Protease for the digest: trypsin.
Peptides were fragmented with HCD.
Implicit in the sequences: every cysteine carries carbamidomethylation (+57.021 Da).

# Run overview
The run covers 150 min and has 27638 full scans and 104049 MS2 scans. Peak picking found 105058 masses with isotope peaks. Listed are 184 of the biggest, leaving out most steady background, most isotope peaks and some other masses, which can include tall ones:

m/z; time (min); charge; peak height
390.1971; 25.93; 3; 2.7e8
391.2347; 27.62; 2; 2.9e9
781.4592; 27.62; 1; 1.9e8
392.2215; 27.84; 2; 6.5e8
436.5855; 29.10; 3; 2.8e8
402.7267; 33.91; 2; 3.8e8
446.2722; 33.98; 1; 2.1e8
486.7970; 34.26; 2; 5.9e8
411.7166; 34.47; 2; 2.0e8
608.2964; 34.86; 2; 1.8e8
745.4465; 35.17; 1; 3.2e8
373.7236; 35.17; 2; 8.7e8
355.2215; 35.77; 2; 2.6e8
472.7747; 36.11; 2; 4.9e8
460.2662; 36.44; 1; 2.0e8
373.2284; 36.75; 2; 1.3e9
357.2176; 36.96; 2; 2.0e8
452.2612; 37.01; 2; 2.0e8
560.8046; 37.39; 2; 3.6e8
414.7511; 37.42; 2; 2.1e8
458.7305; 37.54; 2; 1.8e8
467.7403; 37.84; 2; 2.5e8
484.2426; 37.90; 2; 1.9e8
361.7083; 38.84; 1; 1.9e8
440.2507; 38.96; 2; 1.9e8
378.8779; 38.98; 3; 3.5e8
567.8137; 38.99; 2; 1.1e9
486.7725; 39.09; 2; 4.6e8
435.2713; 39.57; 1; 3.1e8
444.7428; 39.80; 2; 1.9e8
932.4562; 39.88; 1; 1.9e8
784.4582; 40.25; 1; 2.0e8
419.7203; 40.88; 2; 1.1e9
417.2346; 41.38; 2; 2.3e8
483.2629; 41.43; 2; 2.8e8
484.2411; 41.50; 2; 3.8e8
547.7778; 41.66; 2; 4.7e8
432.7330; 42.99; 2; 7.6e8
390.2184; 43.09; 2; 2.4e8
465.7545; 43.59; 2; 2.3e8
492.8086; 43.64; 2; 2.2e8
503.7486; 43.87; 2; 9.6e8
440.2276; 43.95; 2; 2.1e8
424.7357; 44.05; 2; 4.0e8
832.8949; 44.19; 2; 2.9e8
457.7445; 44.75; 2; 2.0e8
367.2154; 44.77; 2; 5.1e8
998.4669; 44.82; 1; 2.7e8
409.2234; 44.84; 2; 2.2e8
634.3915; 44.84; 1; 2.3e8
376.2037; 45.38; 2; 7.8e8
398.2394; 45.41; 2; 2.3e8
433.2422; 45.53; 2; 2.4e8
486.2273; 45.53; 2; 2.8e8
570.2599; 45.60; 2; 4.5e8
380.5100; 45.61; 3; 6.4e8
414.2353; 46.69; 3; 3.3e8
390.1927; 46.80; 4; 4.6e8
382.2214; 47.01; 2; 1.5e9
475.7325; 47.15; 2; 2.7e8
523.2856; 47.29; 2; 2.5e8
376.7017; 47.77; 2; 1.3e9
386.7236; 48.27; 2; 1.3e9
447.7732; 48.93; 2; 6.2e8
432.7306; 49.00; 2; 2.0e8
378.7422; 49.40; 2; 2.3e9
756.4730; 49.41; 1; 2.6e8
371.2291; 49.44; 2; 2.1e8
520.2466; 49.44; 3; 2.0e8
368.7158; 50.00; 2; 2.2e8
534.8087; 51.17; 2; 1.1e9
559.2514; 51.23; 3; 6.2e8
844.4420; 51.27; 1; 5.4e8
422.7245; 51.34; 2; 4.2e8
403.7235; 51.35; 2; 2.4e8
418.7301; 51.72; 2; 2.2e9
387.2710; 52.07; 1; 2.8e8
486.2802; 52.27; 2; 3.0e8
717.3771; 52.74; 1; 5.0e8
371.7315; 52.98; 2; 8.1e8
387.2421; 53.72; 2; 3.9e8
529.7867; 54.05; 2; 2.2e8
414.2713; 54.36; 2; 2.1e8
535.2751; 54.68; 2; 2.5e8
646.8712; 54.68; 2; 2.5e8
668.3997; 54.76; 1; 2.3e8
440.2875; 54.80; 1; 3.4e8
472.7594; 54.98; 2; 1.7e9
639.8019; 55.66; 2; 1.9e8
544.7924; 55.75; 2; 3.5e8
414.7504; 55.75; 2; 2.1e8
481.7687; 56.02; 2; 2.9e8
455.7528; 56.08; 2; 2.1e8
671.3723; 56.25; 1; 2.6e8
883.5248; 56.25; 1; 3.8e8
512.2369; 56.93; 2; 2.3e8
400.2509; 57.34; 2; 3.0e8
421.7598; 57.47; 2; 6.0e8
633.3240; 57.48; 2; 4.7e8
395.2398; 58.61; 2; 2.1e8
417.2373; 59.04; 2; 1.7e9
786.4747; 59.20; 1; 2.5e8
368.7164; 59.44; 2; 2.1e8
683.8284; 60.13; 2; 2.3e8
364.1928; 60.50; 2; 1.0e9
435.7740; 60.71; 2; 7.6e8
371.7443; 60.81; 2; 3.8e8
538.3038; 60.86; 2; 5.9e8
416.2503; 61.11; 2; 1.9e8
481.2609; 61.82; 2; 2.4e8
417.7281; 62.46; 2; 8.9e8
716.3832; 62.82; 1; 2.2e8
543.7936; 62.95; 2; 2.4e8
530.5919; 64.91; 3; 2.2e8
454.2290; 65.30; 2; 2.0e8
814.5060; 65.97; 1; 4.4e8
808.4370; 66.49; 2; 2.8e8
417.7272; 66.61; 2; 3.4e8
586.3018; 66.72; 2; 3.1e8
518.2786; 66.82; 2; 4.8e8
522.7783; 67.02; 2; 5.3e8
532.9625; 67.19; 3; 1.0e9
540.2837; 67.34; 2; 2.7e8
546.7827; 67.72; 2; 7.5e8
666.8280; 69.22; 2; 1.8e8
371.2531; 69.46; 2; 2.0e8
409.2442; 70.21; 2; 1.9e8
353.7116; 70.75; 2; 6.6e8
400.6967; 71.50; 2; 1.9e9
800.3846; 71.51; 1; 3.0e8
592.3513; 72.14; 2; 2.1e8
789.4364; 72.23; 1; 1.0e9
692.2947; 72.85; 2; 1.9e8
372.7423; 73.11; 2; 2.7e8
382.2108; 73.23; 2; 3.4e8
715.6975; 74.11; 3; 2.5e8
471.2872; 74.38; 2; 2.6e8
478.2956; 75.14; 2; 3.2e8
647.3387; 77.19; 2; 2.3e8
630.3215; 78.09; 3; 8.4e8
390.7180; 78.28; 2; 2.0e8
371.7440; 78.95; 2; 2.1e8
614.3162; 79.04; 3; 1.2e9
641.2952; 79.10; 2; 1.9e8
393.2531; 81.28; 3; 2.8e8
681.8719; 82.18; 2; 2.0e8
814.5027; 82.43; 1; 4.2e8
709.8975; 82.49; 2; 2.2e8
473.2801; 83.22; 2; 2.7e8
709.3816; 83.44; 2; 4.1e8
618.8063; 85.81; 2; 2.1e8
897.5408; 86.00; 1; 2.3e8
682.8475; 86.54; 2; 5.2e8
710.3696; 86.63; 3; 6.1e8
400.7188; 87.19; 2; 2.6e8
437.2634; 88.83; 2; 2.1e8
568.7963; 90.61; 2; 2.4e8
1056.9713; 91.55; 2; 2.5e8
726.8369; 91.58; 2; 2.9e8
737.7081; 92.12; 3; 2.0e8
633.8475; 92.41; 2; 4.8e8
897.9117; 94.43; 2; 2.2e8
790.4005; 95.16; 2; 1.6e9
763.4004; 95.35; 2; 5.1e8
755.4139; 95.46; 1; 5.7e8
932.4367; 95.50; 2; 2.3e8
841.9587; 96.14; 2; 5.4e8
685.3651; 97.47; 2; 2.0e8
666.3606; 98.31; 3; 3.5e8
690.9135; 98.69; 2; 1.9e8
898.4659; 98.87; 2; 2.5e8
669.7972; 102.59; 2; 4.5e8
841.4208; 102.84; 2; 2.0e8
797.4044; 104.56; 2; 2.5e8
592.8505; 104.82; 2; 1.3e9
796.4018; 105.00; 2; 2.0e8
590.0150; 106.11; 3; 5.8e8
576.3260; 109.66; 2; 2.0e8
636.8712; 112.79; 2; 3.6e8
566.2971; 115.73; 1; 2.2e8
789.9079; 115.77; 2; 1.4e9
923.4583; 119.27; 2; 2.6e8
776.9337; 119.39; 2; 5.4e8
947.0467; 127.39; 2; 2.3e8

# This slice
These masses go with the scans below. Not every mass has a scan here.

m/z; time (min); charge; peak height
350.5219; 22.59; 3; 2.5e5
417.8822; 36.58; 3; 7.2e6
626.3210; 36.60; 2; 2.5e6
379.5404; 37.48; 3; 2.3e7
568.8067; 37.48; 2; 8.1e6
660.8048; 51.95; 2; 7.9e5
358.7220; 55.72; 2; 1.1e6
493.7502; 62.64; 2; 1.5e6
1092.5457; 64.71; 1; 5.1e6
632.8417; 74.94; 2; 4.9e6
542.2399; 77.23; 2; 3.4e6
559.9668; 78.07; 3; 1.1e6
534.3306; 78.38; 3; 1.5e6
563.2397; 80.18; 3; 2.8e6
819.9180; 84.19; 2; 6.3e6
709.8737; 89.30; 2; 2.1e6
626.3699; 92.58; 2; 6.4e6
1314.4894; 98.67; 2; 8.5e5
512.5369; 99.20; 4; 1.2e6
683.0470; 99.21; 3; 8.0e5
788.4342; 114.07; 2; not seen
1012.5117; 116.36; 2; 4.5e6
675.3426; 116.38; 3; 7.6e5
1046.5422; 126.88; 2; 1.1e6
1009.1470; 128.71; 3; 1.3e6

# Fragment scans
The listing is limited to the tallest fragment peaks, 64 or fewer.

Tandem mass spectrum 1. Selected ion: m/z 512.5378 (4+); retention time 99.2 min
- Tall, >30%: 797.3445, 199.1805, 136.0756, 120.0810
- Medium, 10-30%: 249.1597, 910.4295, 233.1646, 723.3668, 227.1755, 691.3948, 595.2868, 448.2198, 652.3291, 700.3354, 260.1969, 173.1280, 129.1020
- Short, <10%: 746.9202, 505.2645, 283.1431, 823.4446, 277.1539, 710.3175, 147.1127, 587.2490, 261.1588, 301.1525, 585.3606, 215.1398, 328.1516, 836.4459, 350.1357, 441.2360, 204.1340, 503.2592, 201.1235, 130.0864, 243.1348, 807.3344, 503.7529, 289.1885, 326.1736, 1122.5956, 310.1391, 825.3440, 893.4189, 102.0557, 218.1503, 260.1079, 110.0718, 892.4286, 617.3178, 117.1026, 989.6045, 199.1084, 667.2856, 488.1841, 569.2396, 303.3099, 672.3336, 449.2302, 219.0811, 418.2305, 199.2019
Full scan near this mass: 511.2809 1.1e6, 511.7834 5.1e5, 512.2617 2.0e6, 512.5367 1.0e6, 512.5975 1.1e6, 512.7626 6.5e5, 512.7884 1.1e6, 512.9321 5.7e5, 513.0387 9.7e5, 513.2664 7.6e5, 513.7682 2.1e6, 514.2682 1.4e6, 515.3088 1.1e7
Fragment ions: 147.1127 -> y1 +K; 260.1969 -> y2 +L; 585.3606 -> y5 +PLD; 989.6045 -> y8 +YLK; 691.3948 -> y12^2; 277.1539 -> b2 +LY; 129.1020 -> y1-H2O; 130.0864 -> y1-NH3; 249.1597 -> a2; 310.1391 -> EPT-H2O internal; 326.1736 -> PLD internal; 328.1516 -> EPT internal; 441.2360 -> IEPT internal; 102.0557 -> imm. E; 110.0718 -> imm. H; 120.0810 -> imm. F; 136.0756 -> imm. Y
Candidates, best first: {"LYFIEPTGHYLKPLDLK": "highly likely, 90%"}

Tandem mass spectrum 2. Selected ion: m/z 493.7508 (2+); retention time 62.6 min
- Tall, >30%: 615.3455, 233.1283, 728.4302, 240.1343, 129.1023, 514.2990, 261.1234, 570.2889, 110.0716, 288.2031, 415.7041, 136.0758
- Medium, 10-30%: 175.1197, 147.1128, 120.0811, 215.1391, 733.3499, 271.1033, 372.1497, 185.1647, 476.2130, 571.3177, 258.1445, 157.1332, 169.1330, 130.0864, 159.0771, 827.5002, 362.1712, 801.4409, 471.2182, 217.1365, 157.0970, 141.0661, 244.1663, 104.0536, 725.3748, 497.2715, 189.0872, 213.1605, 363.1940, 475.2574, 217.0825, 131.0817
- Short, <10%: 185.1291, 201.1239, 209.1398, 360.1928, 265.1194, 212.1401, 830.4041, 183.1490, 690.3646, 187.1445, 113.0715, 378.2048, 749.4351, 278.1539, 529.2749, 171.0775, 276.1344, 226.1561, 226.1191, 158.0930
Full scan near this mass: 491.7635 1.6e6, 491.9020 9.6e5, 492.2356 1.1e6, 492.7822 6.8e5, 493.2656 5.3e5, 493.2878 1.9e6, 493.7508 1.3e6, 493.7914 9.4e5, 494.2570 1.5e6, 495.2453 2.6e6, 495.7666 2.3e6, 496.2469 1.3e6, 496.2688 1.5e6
Fragment ions: 271.1033 -> y2 +HD; 372.1497 -> y3 +T; 471.2182 -> y4 +V; 570.2889 -> y5 +V; 733.3499 -> y6 +Y; 830.4041 -> y7 +P; 415.7041 -> y7^2; 157.0970 -> b2 +GV; 615.3455 -> b6; 129.1023 -> a2; 226.1561 -> a3; 360.1928 -> VPY internal; 110.0716 -> imm. H; 136.0758 -> imm. Y
Candidates, best first: {"GVPYVVTHD": "almost certain, 99%"}

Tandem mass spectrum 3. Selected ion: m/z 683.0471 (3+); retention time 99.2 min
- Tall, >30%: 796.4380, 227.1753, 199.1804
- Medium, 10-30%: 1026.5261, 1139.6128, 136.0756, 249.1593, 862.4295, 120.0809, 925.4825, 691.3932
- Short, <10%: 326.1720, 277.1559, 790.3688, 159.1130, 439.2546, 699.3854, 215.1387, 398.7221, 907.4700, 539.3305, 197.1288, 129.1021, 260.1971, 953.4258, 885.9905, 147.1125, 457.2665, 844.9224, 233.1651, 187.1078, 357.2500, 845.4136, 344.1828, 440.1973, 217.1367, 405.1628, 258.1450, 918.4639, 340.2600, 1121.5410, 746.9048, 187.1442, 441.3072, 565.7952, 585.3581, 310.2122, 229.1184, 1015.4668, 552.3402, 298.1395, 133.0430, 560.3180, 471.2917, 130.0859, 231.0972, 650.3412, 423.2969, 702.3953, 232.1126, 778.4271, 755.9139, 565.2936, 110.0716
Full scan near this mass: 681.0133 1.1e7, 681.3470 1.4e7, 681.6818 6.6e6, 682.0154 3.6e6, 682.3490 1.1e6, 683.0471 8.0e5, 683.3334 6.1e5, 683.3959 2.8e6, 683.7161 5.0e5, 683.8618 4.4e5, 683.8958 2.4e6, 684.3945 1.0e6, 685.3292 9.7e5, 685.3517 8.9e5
Same neutral mass as scan 1, in a different charge state and at about the same time. The peaks in common include that scan's b2, y1, y2, y5 and y12^2.
Fragment ions: 147.1125 -> y1 +K; 260.1971 -> y2 +L; 585.3581 -> y5 +PLD; 691.3932 -> y12^2; 755.9139 -> y13^2 +E; 885.9905 -> y15^2 +FI; 277.1559 -> b2 +LY; 129.1021 -> y1-H2O; 130.0859 -> y1-NH3; 746.9048 -> y13-H2O^2; 249.1593 -> a2; 110.0716 -> imm. H; 120.0809 -> imm. F; 136.0756 -> imm. Y
Candidates, best first: {"LYFIEPTGHYLKPLDLK": "more likely than not, 75%", "anything else": "less likely, 25%"}

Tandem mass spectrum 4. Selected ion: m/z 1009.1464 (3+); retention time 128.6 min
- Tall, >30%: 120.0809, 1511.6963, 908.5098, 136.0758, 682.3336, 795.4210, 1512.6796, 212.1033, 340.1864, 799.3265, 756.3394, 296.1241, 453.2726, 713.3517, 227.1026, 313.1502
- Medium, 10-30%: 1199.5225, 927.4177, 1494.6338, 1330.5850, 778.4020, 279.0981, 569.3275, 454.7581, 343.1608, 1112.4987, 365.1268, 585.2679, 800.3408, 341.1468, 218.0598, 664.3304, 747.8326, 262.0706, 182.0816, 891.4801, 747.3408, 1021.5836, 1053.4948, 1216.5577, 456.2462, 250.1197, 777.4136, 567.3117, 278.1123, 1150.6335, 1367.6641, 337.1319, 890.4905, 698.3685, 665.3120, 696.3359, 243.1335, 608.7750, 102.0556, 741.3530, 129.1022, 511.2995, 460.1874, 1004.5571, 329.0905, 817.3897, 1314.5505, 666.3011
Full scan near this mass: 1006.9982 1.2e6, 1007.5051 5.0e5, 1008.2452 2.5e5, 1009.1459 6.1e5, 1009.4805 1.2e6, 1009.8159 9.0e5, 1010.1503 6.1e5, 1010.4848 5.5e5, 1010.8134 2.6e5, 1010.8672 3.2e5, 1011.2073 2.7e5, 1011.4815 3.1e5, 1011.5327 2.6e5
Fragment ions: 182.0816 -> y1 +Y; 296.1241 -> y2 +N; 799.3265 -> y6; 927.4177 -> y7 +K; 1112.4987 -> y9 +GQ; 1199.5225 -> y10 +S; 1511.6963 -> y13 +PNT; 756.3394 -> y13^2; 227.1026 -> b2 +PE; 340.1864 -> b3 +L; 453.2726 -> b4 +I; 567.3117 -> b5 +N; 682.3336 -> b6 +D; 795.4210 -> b7 +I; 908.5098 -> b8 +L; 1021.5836 -> b9 +L; 1150.6335 -> b10 +E; 1367.6641 -> b12 +CG; 278.1123 -> y2-H2O; 279.0981 -> y2-NH3; 1494.6338 -> y13-NH3; 747.3408 -> y13-H2O^2; 747.8326 -> y13-NH3^2; 664.3304 -> b6-H2O; 665.3120 -> b6-NH3; 777.4136 -> b7-H2O; 778.4020 -> b7-NH3; 890.4905 -> b8-H2O; 891.4801 -> b8-NH3; 1004.5571 -> b9-NH3; 212.1033 -> PN internal; 218.0598 -> CG internal; 243.1335 -> EL internal; 313.1502 -> PNT internal; 341.1468 -> PNE internal; 343.1608 -> IND internal; 365.1268 -> CGF internal; 456.2462 -> LIND internal; 460.1874 -> LECG internal; 102.0556 -> imm. E; 120.0809 -> imm. F; 136.0758 -> imm. Y
Candidates, best first: {"PELINDILLECGFPNTSGQKPNEYNY": "almost certain, 99%"}

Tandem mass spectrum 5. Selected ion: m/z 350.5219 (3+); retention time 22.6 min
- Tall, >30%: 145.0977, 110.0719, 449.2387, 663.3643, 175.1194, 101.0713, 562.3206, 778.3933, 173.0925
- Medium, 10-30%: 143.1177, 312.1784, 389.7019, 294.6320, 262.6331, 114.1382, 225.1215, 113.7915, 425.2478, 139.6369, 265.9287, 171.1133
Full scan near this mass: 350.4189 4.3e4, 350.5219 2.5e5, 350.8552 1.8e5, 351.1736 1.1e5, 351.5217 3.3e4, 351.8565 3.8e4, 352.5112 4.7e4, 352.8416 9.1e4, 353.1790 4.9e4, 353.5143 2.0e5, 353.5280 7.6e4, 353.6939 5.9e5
Fragment ions: 175.1194 -> y1 +R; 312.1784 -> y2 +H; 449.2387 -> y3 +H; 225.1215 -> y3^2; 562.3206 -> y4 +I; 663.3643 -> y5 +T; 778.3933 -> y6 +D; 389.7019 -> y6^2; 173.0925 -> b2 +TA; 145.0977 -> a2; 143.1177 -> AV-CO internal; 171.1133 -> AV internal; 110.0719 -> imm. H
Candidates, best first: {"TAVDTIHHR": "almost certain, 99%"}

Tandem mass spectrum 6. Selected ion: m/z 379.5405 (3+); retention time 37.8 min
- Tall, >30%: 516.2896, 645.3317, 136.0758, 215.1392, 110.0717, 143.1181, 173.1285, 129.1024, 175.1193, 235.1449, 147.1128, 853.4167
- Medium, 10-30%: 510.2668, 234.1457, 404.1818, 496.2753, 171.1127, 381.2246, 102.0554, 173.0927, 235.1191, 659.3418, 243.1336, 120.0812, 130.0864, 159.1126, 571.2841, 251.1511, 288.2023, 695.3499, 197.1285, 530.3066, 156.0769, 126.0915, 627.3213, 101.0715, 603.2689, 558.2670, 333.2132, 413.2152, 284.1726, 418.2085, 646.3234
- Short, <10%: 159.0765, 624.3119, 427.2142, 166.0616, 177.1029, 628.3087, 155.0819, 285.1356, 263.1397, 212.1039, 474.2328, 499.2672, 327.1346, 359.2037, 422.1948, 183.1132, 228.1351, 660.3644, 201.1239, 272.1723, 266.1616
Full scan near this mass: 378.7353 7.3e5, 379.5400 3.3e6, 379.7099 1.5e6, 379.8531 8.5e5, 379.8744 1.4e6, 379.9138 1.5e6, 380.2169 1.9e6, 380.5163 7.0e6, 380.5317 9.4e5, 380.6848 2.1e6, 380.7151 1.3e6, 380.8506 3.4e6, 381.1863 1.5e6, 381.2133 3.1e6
Fragment ions: 147.1128 -> y1 +K; 413.2152 -> y3 +HE; 510.2668 -> y4 +P; 624.3119 -> y5 +N; 695.3499 -> y6 +A; 853.4167 -> y8 +GT; 427.2142 -> y8^2; 171.1127 -> b2 +LG; 129.1024 -> y1-H2O; 130.0864 -> y1-NH3; 418.2085 -> y8-H2O^2; 143.1181 -> a2; 228.1351 -> GLG internal; 102.0554 -> imm. E; 110.0717 -> imm. H
Candidates, best first: {"LGLGTANPHEK": "highly likely, 95%"}

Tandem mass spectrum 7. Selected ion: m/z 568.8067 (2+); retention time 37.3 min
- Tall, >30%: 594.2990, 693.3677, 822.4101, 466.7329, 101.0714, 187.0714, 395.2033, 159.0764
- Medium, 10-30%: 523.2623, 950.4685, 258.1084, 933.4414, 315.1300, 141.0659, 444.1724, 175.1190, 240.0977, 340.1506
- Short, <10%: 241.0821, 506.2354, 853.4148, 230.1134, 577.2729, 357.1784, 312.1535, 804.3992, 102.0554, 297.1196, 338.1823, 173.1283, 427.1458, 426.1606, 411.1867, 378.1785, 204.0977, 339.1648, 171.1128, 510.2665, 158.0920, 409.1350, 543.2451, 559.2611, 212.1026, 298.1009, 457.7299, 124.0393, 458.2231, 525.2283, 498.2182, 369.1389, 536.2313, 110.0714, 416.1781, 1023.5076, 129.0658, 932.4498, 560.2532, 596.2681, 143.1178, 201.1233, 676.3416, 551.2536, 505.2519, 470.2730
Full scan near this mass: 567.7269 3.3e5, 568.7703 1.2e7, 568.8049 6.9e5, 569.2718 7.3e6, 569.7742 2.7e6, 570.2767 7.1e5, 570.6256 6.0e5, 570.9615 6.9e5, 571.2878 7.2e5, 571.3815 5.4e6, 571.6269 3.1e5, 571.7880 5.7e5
Fragment ions: 510.2665 -> y4; 853.4148 -> y8; 1023.5076 -> y10 +GL; 171.1128 -> b2 +LG; 395.2033 -> y3-H2O; 143.1178 -> a2; 102.0554 -> imm. E; 110.0714 -> imm. H
Candidates, best first: {"LGLGTANPHEK": "less likely, 30%", "anything else": "more likely than not, 70%"}

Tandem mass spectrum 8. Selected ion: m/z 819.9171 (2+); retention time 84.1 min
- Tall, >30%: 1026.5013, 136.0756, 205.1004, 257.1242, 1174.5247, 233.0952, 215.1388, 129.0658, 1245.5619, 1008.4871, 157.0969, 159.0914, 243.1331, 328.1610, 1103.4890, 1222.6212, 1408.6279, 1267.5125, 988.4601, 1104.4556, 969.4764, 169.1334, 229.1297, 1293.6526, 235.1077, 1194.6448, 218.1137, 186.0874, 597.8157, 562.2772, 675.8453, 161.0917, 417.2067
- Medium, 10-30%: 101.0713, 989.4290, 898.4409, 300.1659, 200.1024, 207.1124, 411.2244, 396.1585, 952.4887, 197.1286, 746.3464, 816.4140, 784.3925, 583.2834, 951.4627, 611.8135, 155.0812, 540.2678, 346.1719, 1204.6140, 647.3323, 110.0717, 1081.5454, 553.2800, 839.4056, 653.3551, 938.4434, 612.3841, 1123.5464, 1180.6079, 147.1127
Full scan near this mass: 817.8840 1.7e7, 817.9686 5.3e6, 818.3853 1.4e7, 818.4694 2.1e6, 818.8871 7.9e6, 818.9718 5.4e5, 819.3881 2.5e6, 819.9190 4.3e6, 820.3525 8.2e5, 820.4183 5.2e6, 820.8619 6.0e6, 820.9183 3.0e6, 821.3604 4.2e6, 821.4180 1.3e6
Fragment ions: 161.0917 -> y2 +AA; 218.1137 -> y3 +G; 346.1719 -> y5 +GA; 417.2067 -> y6 +A; 243.1331 -> b2 +EI; 647.3323 -> b6; 784.3925 -> b7 +H; 898.4409 -> b8 +N; 969.4764 -> b9 +A; 1026.5013 -> b10 +G; 1123.5464 -> b11 +P; 562.2772 -> b11^2; 1222.6212 -> b12 +V; 611.8135 -> b12^2; 1293.6526 -> b13 +A; 675.8453 -> b14^2 +G; 200.1024 -> y3-H2O; 951.4627 -> b9-H2O; 1008.4871 -> b10-H2O; 553.2800 -> b11-H2O^2; 1204.6140 -> b12-H2O; 215.1388 -> a2; 186.0874 -> GAG internal; 257.1242 -> AGAG internal; 110.0717 -> imm. H
Candidates, best first: {"EILSGFHNAGPVAGAGAA": "almost certain, 99%"}

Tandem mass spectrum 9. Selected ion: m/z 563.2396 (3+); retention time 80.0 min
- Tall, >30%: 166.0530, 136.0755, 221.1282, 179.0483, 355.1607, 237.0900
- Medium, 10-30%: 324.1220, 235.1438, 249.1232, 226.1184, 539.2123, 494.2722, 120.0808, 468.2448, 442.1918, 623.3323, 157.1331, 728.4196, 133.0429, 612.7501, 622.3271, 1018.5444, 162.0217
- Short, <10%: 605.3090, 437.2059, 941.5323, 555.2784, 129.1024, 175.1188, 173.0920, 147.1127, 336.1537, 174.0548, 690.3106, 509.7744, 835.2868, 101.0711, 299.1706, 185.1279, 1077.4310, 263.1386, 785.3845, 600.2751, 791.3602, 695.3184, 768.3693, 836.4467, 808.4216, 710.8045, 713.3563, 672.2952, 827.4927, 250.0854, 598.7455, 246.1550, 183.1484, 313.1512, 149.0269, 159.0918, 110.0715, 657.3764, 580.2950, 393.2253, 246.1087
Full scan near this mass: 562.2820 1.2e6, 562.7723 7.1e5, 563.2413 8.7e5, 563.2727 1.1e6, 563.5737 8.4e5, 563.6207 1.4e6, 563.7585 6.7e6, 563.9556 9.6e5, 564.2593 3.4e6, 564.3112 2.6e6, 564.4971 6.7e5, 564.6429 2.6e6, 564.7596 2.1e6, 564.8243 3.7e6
Fragment ions: 179.0483 -> y1 +C; 250.0854 -> y2 +A; 835.2868 -> b7; 1077.4310 -> b9 +IE; 539.2123 -> b9^2; 612.7501 -> b10^2 +F; 710.8045 -> b12-H2O^2; 110.0715 -> imm. H; 120.0808 -> imm. F; 133.0429 -> imm. C(cam)
Candidates, best first: {"DDDTNHHIEFITAC": "more likely than not, 80%", "anything else": "less likely, 20%"}

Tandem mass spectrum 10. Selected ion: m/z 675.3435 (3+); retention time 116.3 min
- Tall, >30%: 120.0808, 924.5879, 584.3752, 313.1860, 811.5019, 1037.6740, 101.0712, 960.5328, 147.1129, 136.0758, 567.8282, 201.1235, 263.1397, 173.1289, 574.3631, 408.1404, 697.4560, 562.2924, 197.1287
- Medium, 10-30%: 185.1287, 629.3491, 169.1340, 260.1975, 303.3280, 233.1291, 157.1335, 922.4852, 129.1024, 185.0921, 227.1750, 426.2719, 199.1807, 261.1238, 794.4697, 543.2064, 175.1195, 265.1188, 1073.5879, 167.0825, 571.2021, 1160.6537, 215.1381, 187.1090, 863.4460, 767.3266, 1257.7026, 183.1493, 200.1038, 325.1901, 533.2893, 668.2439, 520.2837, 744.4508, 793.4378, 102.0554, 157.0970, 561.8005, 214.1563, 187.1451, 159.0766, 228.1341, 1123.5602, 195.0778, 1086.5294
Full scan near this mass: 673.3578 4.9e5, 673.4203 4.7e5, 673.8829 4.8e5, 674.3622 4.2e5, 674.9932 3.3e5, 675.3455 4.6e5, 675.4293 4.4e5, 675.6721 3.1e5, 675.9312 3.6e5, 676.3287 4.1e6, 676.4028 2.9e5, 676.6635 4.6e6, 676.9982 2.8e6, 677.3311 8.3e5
Fragment ions: 147.1129 -> y1 +K; 260.1975 -> y2 +I; 187.1451 -> y3^2 +L; 744.4508 -> y6 +EEL; 960.5328 -> y8 +SE; 1073.5879 -> y9 +I; 1160.6537 -> y10 +S; 1257.7026 -> y11 +P; 629.3491 -> y11^2; 408.1404 -> b3 +YED; 571.2021 -> b4 +Y; 668.2439 -> b5 +P; 767.3266 -> b6 +V; 129.1024 -> y1-H2O; 265.1188 -> a2; 543.2064 -> a4; 102.0554 -> imm. E; 136.0758 -> imm. Y
Candidates, best first: {"YEDYPVPSISEEELLIK": "almost certain, 99%"}

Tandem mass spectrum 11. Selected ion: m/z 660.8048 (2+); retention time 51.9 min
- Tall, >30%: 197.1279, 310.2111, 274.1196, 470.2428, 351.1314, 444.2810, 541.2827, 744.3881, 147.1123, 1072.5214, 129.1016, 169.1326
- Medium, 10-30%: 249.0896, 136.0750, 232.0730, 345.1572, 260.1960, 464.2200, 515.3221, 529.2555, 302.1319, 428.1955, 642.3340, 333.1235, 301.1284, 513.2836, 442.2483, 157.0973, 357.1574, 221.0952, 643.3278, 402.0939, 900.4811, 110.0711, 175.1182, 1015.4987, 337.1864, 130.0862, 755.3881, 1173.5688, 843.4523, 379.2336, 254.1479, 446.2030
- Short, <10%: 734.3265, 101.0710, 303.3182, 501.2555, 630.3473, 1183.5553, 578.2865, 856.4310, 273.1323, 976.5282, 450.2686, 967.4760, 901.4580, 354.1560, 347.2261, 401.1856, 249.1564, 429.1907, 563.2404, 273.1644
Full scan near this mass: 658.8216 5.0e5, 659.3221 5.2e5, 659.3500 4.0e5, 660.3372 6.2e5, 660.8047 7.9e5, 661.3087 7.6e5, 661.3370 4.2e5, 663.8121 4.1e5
Fragment ions: 147.1123 -> y1 +K; 260.1960 -> y2 +L; 347.2261 -> y3 +S; 444.2810 -> y4 +P; 515.3221 -> y5 +A; 630.3473 -> y6 +D; 744.3881 -> y7 +N; 843.4523 -> y8 +V; 900.4811 -> y9 +G; 1015.4987 -> y10 +D; 1072.5214 -> y11 +G; 1173.5688 -> y12 +T; 249.0896 -> b2 +M(+15.99)T; 129.1016 -> y1-H2O; 130.0862 -> y1-NH3; 578.2865 -> y12-H2O^2; 221.0952 -> a2
Candidates, best first: {"M(+15.99)TGDGVNDAPSLK": "almost certain, 99%"}

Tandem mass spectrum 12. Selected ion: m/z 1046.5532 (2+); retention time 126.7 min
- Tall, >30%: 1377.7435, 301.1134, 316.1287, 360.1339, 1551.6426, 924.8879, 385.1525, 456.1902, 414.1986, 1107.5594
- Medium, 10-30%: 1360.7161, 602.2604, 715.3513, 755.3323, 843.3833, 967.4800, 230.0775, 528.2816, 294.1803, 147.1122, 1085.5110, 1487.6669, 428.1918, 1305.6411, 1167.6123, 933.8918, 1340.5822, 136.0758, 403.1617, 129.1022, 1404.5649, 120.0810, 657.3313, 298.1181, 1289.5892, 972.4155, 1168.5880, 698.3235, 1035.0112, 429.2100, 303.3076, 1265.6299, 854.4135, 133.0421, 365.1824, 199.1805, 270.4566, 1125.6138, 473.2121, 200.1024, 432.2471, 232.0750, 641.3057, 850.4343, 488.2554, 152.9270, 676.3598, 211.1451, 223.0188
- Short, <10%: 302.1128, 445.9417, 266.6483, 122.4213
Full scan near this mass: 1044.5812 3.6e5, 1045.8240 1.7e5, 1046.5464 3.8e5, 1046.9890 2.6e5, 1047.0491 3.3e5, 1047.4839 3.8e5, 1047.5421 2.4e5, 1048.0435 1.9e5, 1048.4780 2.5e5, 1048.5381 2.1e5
Fragment ions: 428.1918 -> y4; 641.3057 -> y6 +NV; 755.3323 -> y7 +N; 854.4135 -> y8 +V; 967.4800 -> y9 +L; 1167.6123 -> y11 +TV; 1377.7435 -> y13 +PI; 403.1617 -> b3 +ELC; 602.2604 -> b5 +AQ; 715.3513 -> b6 +L; 1125.6138 -> b10; 1360.7161 -> y13-NH3; 385.1525 -> b3-H2O; 456.1902 -> b4-H2O; 698.3235 -> b6-NH3; 360.1339 -> CAQ internal; 133.0421 -> imm. C(cam)
Candidates, best first: {"ELCAQLPITVLVNNVGQSH": "almost certain, 99%"}

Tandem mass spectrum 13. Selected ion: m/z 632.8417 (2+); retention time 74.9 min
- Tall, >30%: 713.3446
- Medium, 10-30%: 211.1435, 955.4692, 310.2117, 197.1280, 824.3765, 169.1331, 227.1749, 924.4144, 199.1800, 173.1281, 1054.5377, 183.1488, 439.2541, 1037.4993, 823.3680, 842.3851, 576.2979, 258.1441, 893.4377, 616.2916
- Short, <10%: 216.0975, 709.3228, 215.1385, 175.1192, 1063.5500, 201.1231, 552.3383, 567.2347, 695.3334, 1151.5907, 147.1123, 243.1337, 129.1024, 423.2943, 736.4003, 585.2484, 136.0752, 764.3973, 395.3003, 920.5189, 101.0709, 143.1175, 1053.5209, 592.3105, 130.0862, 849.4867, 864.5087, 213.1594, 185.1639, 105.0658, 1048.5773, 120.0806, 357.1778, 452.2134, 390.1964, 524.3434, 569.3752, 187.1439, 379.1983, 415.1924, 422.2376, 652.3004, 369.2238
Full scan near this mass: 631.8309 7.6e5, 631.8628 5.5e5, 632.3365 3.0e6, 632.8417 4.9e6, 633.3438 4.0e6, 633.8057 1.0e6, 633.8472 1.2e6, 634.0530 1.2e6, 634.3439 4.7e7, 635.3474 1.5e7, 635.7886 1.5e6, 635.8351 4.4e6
Fragment ions: 147.1123 -> y1 +K; 390.1964 -> y3 +QD; 616.2916 -> y5 +PE; 713.3446 -> y6 +P; 357.1778 -> y6^2; 842.3851 -> y7 +E; 955.4692 -> y8 +L; 1054.5377 -> y9 +V; 1151.5907 -> y10 +P; 576.2979 -> y10^2; 211.1435 -> b2 +LP; 310.2117 -> b3 +V; 423.2943 -> b4 +L; 552.3383 -> b5 +E; 129.1024 -> y1-H2O; 130.0862 -> y1-NH3; 695.3334 -> y6-H2O; 824.3765 -> y7-H2O; 183.1488 -> a2; 395.3003 -> a4; 524.3434 -> a5; 169.1331 -> PV-CO internal; 185.1639 -> VL-CO internal; 197.1280 -> PV internal; 213.1594 -> VL internal; 215.1385 -> LE-CO internal; 243.1337 -> LE internal; 439.2541 -> PVLE internal; 452.2134 -> PPEQ internal; 567.2347 -> PPEQD internal; 101.0709 -> imm. Q
Candidates, best first: {"LPVLEPPEQDK": "almost certain, 99%"}

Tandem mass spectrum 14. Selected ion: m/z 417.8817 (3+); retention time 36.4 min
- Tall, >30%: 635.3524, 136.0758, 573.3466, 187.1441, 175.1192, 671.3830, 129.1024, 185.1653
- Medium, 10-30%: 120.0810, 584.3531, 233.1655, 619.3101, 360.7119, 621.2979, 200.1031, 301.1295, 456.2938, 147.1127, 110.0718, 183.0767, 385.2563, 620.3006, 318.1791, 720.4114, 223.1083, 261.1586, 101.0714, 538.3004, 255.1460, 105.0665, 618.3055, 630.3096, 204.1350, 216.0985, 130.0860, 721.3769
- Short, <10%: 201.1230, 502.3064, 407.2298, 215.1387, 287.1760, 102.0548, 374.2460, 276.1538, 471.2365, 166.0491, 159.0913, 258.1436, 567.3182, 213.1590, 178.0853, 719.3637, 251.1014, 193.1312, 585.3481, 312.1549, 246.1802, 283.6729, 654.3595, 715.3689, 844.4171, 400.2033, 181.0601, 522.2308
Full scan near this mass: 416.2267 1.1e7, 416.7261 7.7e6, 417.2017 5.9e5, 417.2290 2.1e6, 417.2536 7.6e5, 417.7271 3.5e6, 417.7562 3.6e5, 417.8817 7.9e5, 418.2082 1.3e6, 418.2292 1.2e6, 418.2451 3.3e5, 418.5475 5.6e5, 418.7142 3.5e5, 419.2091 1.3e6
Fragment ions: 147.1127 -> y1 +K; 204.1350 -> y2 +G; 630.3096 -> y6; 216.0985 -> b2 +SQ; 129.1024 -> y1-H2O; 130.0860 -> y1-NH3; 101.0714 -> imm. Q; 110.0718 -> imm. H
Candidates, best first: {"SQGVIHPVDDGK": "highly likely, 90%"}

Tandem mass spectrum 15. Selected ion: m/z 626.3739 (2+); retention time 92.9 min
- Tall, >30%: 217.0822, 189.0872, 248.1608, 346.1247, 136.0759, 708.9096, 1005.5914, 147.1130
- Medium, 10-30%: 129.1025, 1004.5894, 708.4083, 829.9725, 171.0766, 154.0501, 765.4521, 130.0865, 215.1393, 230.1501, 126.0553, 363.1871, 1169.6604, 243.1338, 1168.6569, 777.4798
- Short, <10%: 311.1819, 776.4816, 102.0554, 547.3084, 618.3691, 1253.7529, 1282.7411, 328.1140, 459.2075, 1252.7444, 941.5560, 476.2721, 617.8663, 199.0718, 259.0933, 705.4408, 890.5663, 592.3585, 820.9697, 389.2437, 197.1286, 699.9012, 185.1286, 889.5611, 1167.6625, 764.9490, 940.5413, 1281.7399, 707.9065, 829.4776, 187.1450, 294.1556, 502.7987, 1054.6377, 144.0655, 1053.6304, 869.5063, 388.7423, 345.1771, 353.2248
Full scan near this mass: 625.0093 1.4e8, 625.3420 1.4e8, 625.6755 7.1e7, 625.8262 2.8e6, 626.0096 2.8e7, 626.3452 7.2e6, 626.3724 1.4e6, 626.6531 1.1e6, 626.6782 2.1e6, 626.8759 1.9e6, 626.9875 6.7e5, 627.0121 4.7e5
Fragment ions: 147.1130 -> y1 +K; 248.1608 -> y2 +T; 363.1871 -> y3 +D; 476.2721 -> y4 +L; 547.3084 -> y5 +A; 311.1819 -> b3 +PGR; 592.3585 -> b6 +PLA; 705.4408 -> b7 +I; 353.2248 -> b7^2; 776.4816 -> b8 +A; 388.7423 -> b8^2; 889.5611 -> b9 +L; 1004.5894 -> b10 +D; 502.7987 -> b10^2; 129.1025 -> y1-H2O; 130.0865 -> y1-NH3; 230.1501 -> y2-H2O; 345.1771 -> y3-H2O; 294.1556 -> b3-NH3; 617.8663 -> precursor-NH3^2; 618.3691 -> precursor-NH3^2 13C
Candidates, best first: {"PGRPLAIALDTK": "almost certain, 99%"}

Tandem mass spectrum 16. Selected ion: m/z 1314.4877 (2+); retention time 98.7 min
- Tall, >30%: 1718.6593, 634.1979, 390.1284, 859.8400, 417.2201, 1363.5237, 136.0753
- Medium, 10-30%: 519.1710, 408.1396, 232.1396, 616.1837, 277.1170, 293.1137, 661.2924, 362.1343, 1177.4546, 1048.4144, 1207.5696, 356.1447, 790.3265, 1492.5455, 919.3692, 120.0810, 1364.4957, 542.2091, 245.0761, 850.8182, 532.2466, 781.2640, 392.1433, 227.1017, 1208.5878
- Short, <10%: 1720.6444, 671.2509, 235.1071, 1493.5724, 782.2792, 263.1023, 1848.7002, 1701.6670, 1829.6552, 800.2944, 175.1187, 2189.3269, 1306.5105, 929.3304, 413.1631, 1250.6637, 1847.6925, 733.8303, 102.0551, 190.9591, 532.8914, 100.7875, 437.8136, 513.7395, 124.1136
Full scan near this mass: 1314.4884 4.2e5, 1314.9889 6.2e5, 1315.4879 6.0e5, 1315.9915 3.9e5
Fragment ions: 175.1187 -> y1 +R; 232.1396 -> y2 +G; 417.2201 -> y4 +GQ; 532.2466 -> y5 +D; 661.2924 -> y6 +E; 790.3265 -> y7 +E; 919.3692 -> y8 +E; 1048.4144 -> y9 +E; 1177.4546 -> y10 +E; 1306.5105 -> y11 +E; 1363.5237 -> y12 +G; 1718.6593 -> y15 +PEE; 859.8400 -> y15^2; 1847.6925 -> y16 +E; 390.1284 -> b3 +(-17.03)-QDY; 519.1710 -> b4 +E; 634.1979 -> b5 +D; 781.2640 -> b6 +F; 850.8182 -> y15-H2O^2; 616.1837 -> b5-H2O; 362.1343 -> a3; 227.1017 -> EP internal; 235.1071 -> DF-CO internal; 245.0761 -> ED internal; 263.1023 -> DF internal; 277.1170 -> FE internal; 293.1137 -> YE internal; 356.1447 -> EPE internal; 392.1433 -> EDF internal; 408.1396 -> DYE internal; 413.1631 -> PEEG internal; 542.2091 -> PEEGE internal; 671.2509 -> PEEGEE internal; 102.0551 -> imm. E; 120.0810 -> imm. F; 136.0753 -> imm. Y; 1848.7002 -> y16 13C
Candidates, best first: {"(-17.03)-QDYEDFEPEEGEEEEEEDGQGR": "almost certain, 99%"}

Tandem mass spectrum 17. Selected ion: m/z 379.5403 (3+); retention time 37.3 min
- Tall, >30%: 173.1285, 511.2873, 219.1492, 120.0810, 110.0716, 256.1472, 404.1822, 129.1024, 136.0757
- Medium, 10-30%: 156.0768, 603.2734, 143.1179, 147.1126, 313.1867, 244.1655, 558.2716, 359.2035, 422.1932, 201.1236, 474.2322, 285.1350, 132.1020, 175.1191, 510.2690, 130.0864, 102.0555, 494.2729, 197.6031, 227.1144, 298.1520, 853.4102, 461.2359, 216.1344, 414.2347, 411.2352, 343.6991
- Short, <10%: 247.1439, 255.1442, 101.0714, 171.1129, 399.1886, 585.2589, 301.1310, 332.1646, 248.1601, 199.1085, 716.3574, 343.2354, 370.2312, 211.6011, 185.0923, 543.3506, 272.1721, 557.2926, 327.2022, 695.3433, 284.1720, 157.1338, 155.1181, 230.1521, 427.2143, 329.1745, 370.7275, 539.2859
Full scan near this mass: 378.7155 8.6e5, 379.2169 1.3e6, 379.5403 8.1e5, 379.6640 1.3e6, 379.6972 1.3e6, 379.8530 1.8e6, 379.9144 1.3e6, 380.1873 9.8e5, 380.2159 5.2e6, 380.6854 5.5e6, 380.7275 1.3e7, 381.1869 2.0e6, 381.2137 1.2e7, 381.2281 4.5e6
Same precursor as scan 6. The peaks in common include that scan's b2, y1, y4, y6, y8 and y8^2.
Fragment ions: 147.1126 -> y1 +K; 510.2690 -> y4 +PHE; 695.3433 -> y6 +AN; 853.4102 -> y8 +GT; 427.2143 -> y8^2; 171.1129 -> b2 +LG; 129.1024 -> y1-H2O; 130.0864 -> y1-NH3; 143.1179 -> a2; 102.0555 -> imm. E; 110.0716 -> imm. H
Candidates, best first: {"LGLGTANPHEK": "more likely than not, 75%", "anything else": "less likely, 25%"}

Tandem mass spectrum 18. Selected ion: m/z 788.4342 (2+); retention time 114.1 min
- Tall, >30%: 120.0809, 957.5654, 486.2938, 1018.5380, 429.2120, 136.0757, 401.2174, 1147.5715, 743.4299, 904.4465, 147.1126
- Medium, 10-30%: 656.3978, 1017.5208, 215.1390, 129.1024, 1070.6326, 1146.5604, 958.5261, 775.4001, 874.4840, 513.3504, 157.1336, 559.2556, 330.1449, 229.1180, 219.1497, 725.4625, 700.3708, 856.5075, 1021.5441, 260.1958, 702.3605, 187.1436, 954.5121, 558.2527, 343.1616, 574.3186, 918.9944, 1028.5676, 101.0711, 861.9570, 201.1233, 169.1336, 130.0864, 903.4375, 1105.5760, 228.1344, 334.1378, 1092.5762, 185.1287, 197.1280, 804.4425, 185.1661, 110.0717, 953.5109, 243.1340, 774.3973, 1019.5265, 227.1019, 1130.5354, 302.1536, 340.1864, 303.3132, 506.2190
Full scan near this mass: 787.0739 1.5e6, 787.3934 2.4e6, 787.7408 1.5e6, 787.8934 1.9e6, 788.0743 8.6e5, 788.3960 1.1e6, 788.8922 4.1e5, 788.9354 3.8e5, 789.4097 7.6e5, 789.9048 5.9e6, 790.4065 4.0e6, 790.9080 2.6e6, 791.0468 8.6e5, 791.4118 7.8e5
Fragment ions: 147.1126 -> y1 +K; 656.3978 -> y6; 743.4299 -> y7 +S; 856.5075 -> y8 +I; 957.5654 -> y9 +T; 1070.6326 -> y10 +L; 228.1344 -> b3 +AGV; 343.1616 -> b4 +D; 506.2190 -> b5 +Y; 1017.5208 -> b10; 129.1024 -> y1-H2O; 130.0864 -> y1-NH3; 101.0711 -> a2; 136.0757 -> imm. Y
Candidates, best first: {"AGVDYLTISPALLDK": "almost certain, 98%"}

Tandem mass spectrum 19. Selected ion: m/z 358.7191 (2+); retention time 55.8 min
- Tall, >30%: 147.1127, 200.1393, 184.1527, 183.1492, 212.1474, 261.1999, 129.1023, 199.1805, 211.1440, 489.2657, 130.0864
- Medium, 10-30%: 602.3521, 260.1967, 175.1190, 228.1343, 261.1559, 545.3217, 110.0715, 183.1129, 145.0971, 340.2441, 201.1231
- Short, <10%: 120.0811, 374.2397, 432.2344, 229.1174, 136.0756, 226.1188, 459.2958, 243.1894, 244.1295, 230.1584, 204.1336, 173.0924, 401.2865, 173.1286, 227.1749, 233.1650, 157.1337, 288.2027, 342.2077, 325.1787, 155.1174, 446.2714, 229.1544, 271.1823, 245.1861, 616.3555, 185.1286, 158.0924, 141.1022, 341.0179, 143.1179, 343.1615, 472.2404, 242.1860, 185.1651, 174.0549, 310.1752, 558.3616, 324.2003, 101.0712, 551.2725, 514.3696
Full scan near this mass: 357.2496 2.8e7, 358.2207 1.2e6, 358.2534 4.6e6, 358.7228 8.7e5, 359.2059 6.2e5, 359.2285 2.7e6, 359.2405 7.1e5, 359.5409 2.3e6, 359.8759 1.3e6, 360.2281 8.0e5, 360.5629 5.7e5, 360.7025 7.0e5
Fragment ions: 147.1127 -> y1 +K; 204.1336 -> y2 +G; 261.1559 -> y3 +G; 374.2397 -> y4 +I; 489.2657 -> y5 +D; 129.1023 -> y1-H2O; 130.0864 -> y1-NH3; 244.1295 -> y3-NH3; 472.2404 -> y5-NH3; 211.1440 -> b2-NH3; 228.1343 -> IGG internal; 343.1615 -> DIGG internal
Candidates, best first: {"KVDIGGK": "almost certain, 98%"}

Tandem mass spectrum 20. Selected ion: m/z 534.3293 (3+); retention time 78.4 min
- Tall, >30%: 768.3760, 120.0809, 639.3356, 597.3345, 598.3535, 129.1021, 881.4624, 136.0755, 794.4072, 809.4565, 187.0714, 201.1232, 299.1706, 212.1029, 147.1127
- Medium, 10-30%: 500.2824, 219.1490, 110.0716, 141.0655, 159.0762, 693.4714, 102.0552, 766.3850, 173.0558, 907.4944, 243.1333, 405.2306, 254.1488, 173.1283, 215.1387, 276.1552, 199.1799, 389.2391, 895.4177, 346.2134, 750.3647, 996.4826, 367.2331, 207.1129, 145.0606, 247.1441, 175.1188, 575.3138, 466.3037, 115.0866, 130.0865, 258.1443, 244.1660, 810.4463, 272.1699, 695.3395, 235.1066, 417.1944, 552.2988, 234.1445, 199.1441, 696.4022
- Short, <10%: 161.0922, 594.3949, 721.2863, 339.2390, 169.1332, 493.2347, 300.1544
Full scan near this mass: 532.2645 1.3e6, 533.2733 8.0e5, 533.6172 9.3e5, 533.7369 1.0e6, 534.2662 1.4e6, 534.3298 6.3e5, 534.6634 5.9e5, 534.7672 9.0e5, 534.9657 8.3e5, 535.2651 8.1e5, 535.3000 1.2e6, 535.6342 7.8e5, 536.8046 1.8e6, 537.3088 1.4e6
Fragment ions: 147.1127 -> y1 +K; 234.1445 -> y2 +S; 598.3535 -> y6; 809.4565 -> y8 +PN; 405.2306 -> y8^2; 594.3949 -> b6; 693.4714 -> b7 +V; 129.1021 -> y1-H2O; 130.0865 -> y1-NH3
Candidates, best first: {"VKPVGIVVPNPGPLSK": "highly likely, 90%"}

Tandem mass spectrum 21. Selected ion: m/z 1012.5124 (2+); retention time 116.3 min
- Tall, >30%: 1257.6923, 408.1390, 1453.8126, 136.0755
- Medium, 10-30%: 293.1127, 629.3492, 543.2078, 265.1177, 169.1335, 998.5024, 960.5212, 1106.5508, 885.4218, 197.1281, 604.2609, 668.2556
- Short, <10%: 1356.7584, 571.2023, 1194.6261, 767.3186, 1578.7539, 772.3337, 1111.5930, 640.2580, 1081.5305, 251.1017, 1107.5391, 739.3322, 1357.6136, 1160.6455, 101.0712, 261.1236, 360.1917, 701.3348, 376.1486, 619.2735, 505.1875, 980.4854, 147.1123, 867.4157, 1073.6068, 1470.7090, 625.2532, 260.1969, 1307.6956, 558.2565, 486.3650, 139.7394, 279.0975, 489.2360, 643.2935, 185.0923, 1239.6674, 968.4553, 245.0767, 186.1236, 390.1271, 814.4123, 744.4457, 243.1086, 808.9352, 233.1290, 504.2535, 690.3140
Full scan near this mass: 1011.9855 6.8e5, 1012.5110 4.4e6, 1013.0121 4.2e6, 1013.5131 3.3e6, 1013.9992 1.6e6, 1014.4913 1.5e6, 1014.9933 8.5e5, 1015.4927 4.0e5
The same neutral mass as scan 10, at another charge and at about the same time. The peaks in common include that scan's y1, y2, y6, y8, y9, y10, y11 and y11^2.
Fragment ions: 147.1123 -> y1 +K; 260.1969 -> y2 +I; 486.3650 -> y4 +LL; 744.4457 -> y6 +EE; 960.5212 -> y8 +SE; 1073.6068 -> y9 +I; 1160.6455 -> y10 +S; 1257.6923 -> y11 +P; 629.3492 -> y11^2; 1356.7584 -> y12 +V; 1453.8126 -> y13 +P; 808.9352 -> y14^2 +Y; 293.1127 -> b2 +YE; 408.1390 -> b3 +D; 571.2023 -> b4 +Y; 668.2556 -> b5 +P; 767.3186 -> b6 +V; 390.1271 -> b3-H2O; 265.1177 -> a2; 543.2078 -> a4; 640.2580 -> a5; 739.3322 -> a6; 169.1335 -> PV-CO internal; 185.0923 -> PS internal; 197.1281 -> PV internal; 233.1290 -> YP-CO internal; 245.0767 -> ED internal; 251.1017 -> DY-CO internal; 261.1236 -> YP internal; 279.0975 -> DY internal; 360.1917 -> YPV internal; 376.1486 -> DYP internal; 643.2935 -> PSISEE internal; 136.0755 -> imm. Y
Candidates, best first: {"YEDYPVPSISEEELLIK": "almost certain, 99%"}

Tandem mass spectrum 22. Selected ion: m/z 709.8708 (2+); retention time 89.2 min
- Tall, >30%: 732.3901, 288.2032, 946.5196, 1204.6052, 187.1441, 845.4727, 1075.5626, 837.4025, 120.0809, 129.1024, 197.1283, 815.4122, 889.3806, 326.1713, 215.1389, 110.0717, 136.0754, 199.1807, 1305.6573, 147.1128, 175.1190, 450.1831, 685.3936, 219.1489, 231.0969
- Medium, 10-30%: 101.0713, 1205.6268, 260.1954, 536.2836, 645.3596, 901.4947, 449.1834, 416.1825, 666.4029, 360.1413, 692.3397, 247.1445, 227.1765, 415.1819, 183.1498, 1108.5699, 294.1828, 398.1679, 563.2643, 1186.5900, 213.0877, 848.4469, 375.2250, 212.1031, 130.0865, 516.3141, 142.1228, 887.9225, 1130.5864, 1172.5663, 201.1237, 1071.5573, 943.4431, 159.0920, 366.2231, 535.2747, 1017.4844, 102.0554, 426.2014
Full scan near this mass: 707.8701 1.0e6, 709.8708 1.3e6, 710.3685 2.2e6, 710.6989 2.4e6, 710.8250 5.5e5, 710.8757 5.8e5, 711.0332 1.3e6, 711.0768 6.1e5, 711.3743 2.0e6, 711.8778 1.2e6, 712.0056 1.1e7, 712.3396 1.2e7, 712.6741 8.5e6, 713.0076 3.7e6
Fragment ions: 175.1190 -> y1 +R; 288.2032 -> y2 +L; 516.3141 -> y4 +ID; 645.3596 -> y5 +E; 732.3901 -> y6 +S; 845.4727 -> y7 +L; 946.5196 -> y8 +T; 1075.5626 -> y9 +E; 1204.6052 -> y10 +E; 1305.6573 -> y11 +T; 215.1389 -> b2 +IT; 1186.5900 -> y10-H2O; 197.1283 -> b2-H2O; 326.1713 -> b3-H2O; 187.1441 -> a2; 201.1237 -> LS internal; 213.0877 -> TE-H2O internal; 231.0969 -> TE internal; 360.1413 -> TEE internal; 102.0554 -> imm. E
Candidates, best first: {"ITEETLSEIDLR": "almost certain, 99%"}

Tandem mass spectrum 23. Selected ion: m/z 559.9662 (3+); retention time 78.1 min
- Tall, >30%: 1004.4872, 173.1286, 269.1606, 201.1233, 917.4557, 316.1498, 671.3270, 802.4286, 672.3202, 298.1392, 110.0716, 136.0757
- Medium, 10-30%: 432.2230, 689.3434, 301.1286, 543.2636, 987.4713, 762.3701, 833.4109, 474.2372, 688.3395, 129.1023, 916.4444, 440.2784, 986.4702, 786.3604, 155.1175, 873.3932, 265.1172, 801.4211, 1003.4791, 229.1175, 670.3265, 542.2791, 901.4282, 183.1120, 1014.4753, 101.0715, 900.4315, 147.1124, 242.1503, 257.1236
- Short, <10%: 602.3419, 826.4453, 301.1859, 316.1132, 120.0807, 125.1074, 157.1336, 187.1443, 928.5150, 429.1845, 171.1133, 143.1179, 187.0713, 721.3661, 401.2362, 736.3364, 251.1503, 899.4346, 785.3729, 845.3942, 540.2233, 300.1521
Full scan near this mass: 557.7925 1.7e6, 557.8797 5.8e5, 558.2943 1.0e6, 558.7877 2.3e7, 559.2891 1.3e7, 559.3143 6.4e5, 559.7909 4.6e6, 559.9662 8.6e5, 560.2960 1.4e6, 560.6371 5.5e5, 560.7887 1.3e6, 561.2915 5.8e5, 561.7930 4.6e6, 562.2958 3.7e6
Fragment ions: 147.1124 -> y1 +K; 901.4282 -> y7; 129.1023 -> y1-H2O; 183.1120 -> b4-NH3^2; 101.0715 -> imm. Q; 120.0807 -> imm. F; 136.0757 -> imm. Y
Candidates, best first: {"VPGKPQVAYDFDLTK": "less likely, 35%", "anything else": "more likely than not, 65%"}

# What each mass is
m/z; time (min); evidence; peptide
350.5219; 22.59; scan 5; TAVDTIHHR
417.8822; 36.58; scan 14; SQGVIHPVDDGK
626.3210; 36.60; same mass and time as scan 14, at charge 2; SQGVIHPVDDGK
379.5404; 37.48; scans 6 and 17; LGLGTANPHEK
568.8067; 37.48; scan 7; LGLGTANPHEK (only a guess)
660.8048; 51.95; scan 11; M(+15.99)TGDGVNDAPSLK
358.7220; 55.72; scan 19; KVDIGGK
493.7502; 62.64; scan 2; GVPYVVTHD
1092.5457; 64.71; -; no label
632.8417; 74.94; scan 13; LPVLEPPEQDK
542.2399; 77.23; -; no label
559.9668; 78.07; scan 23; VPGKPQVAYDFDLTK (only a guess)
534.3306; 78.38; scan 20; VKPVGIVVPNPGPLSK
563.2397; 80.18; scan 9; DDDTNHHIEFITAC (uncertain)
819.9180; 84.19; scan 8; EILSGFHNAGPVAGAGAA
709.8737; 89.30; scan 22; ITEETLSEIDLR
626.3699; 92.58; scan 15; PGRPLAIALDTK
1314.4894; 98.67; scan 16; (-17.03)-QDYEDFEPEEGEEEEEEDGQGR
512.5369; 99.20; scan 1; LYFIEPTGHYLKPLDLK
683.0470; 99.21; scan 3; LYFIEPTGHYLKPLDLK (uncertain)
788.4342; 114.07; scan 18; AGVDYLTISPALLDK
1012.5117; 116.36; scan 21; YEDYPVPSISEEELLIK
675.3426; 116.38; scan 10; YEDYPVPSISEEELLIK
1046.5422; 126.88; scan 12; ELCAQLPITVLVNNVGQSH
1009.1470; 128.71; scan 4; PELINDILLECGFPNTSGQKPNEYNY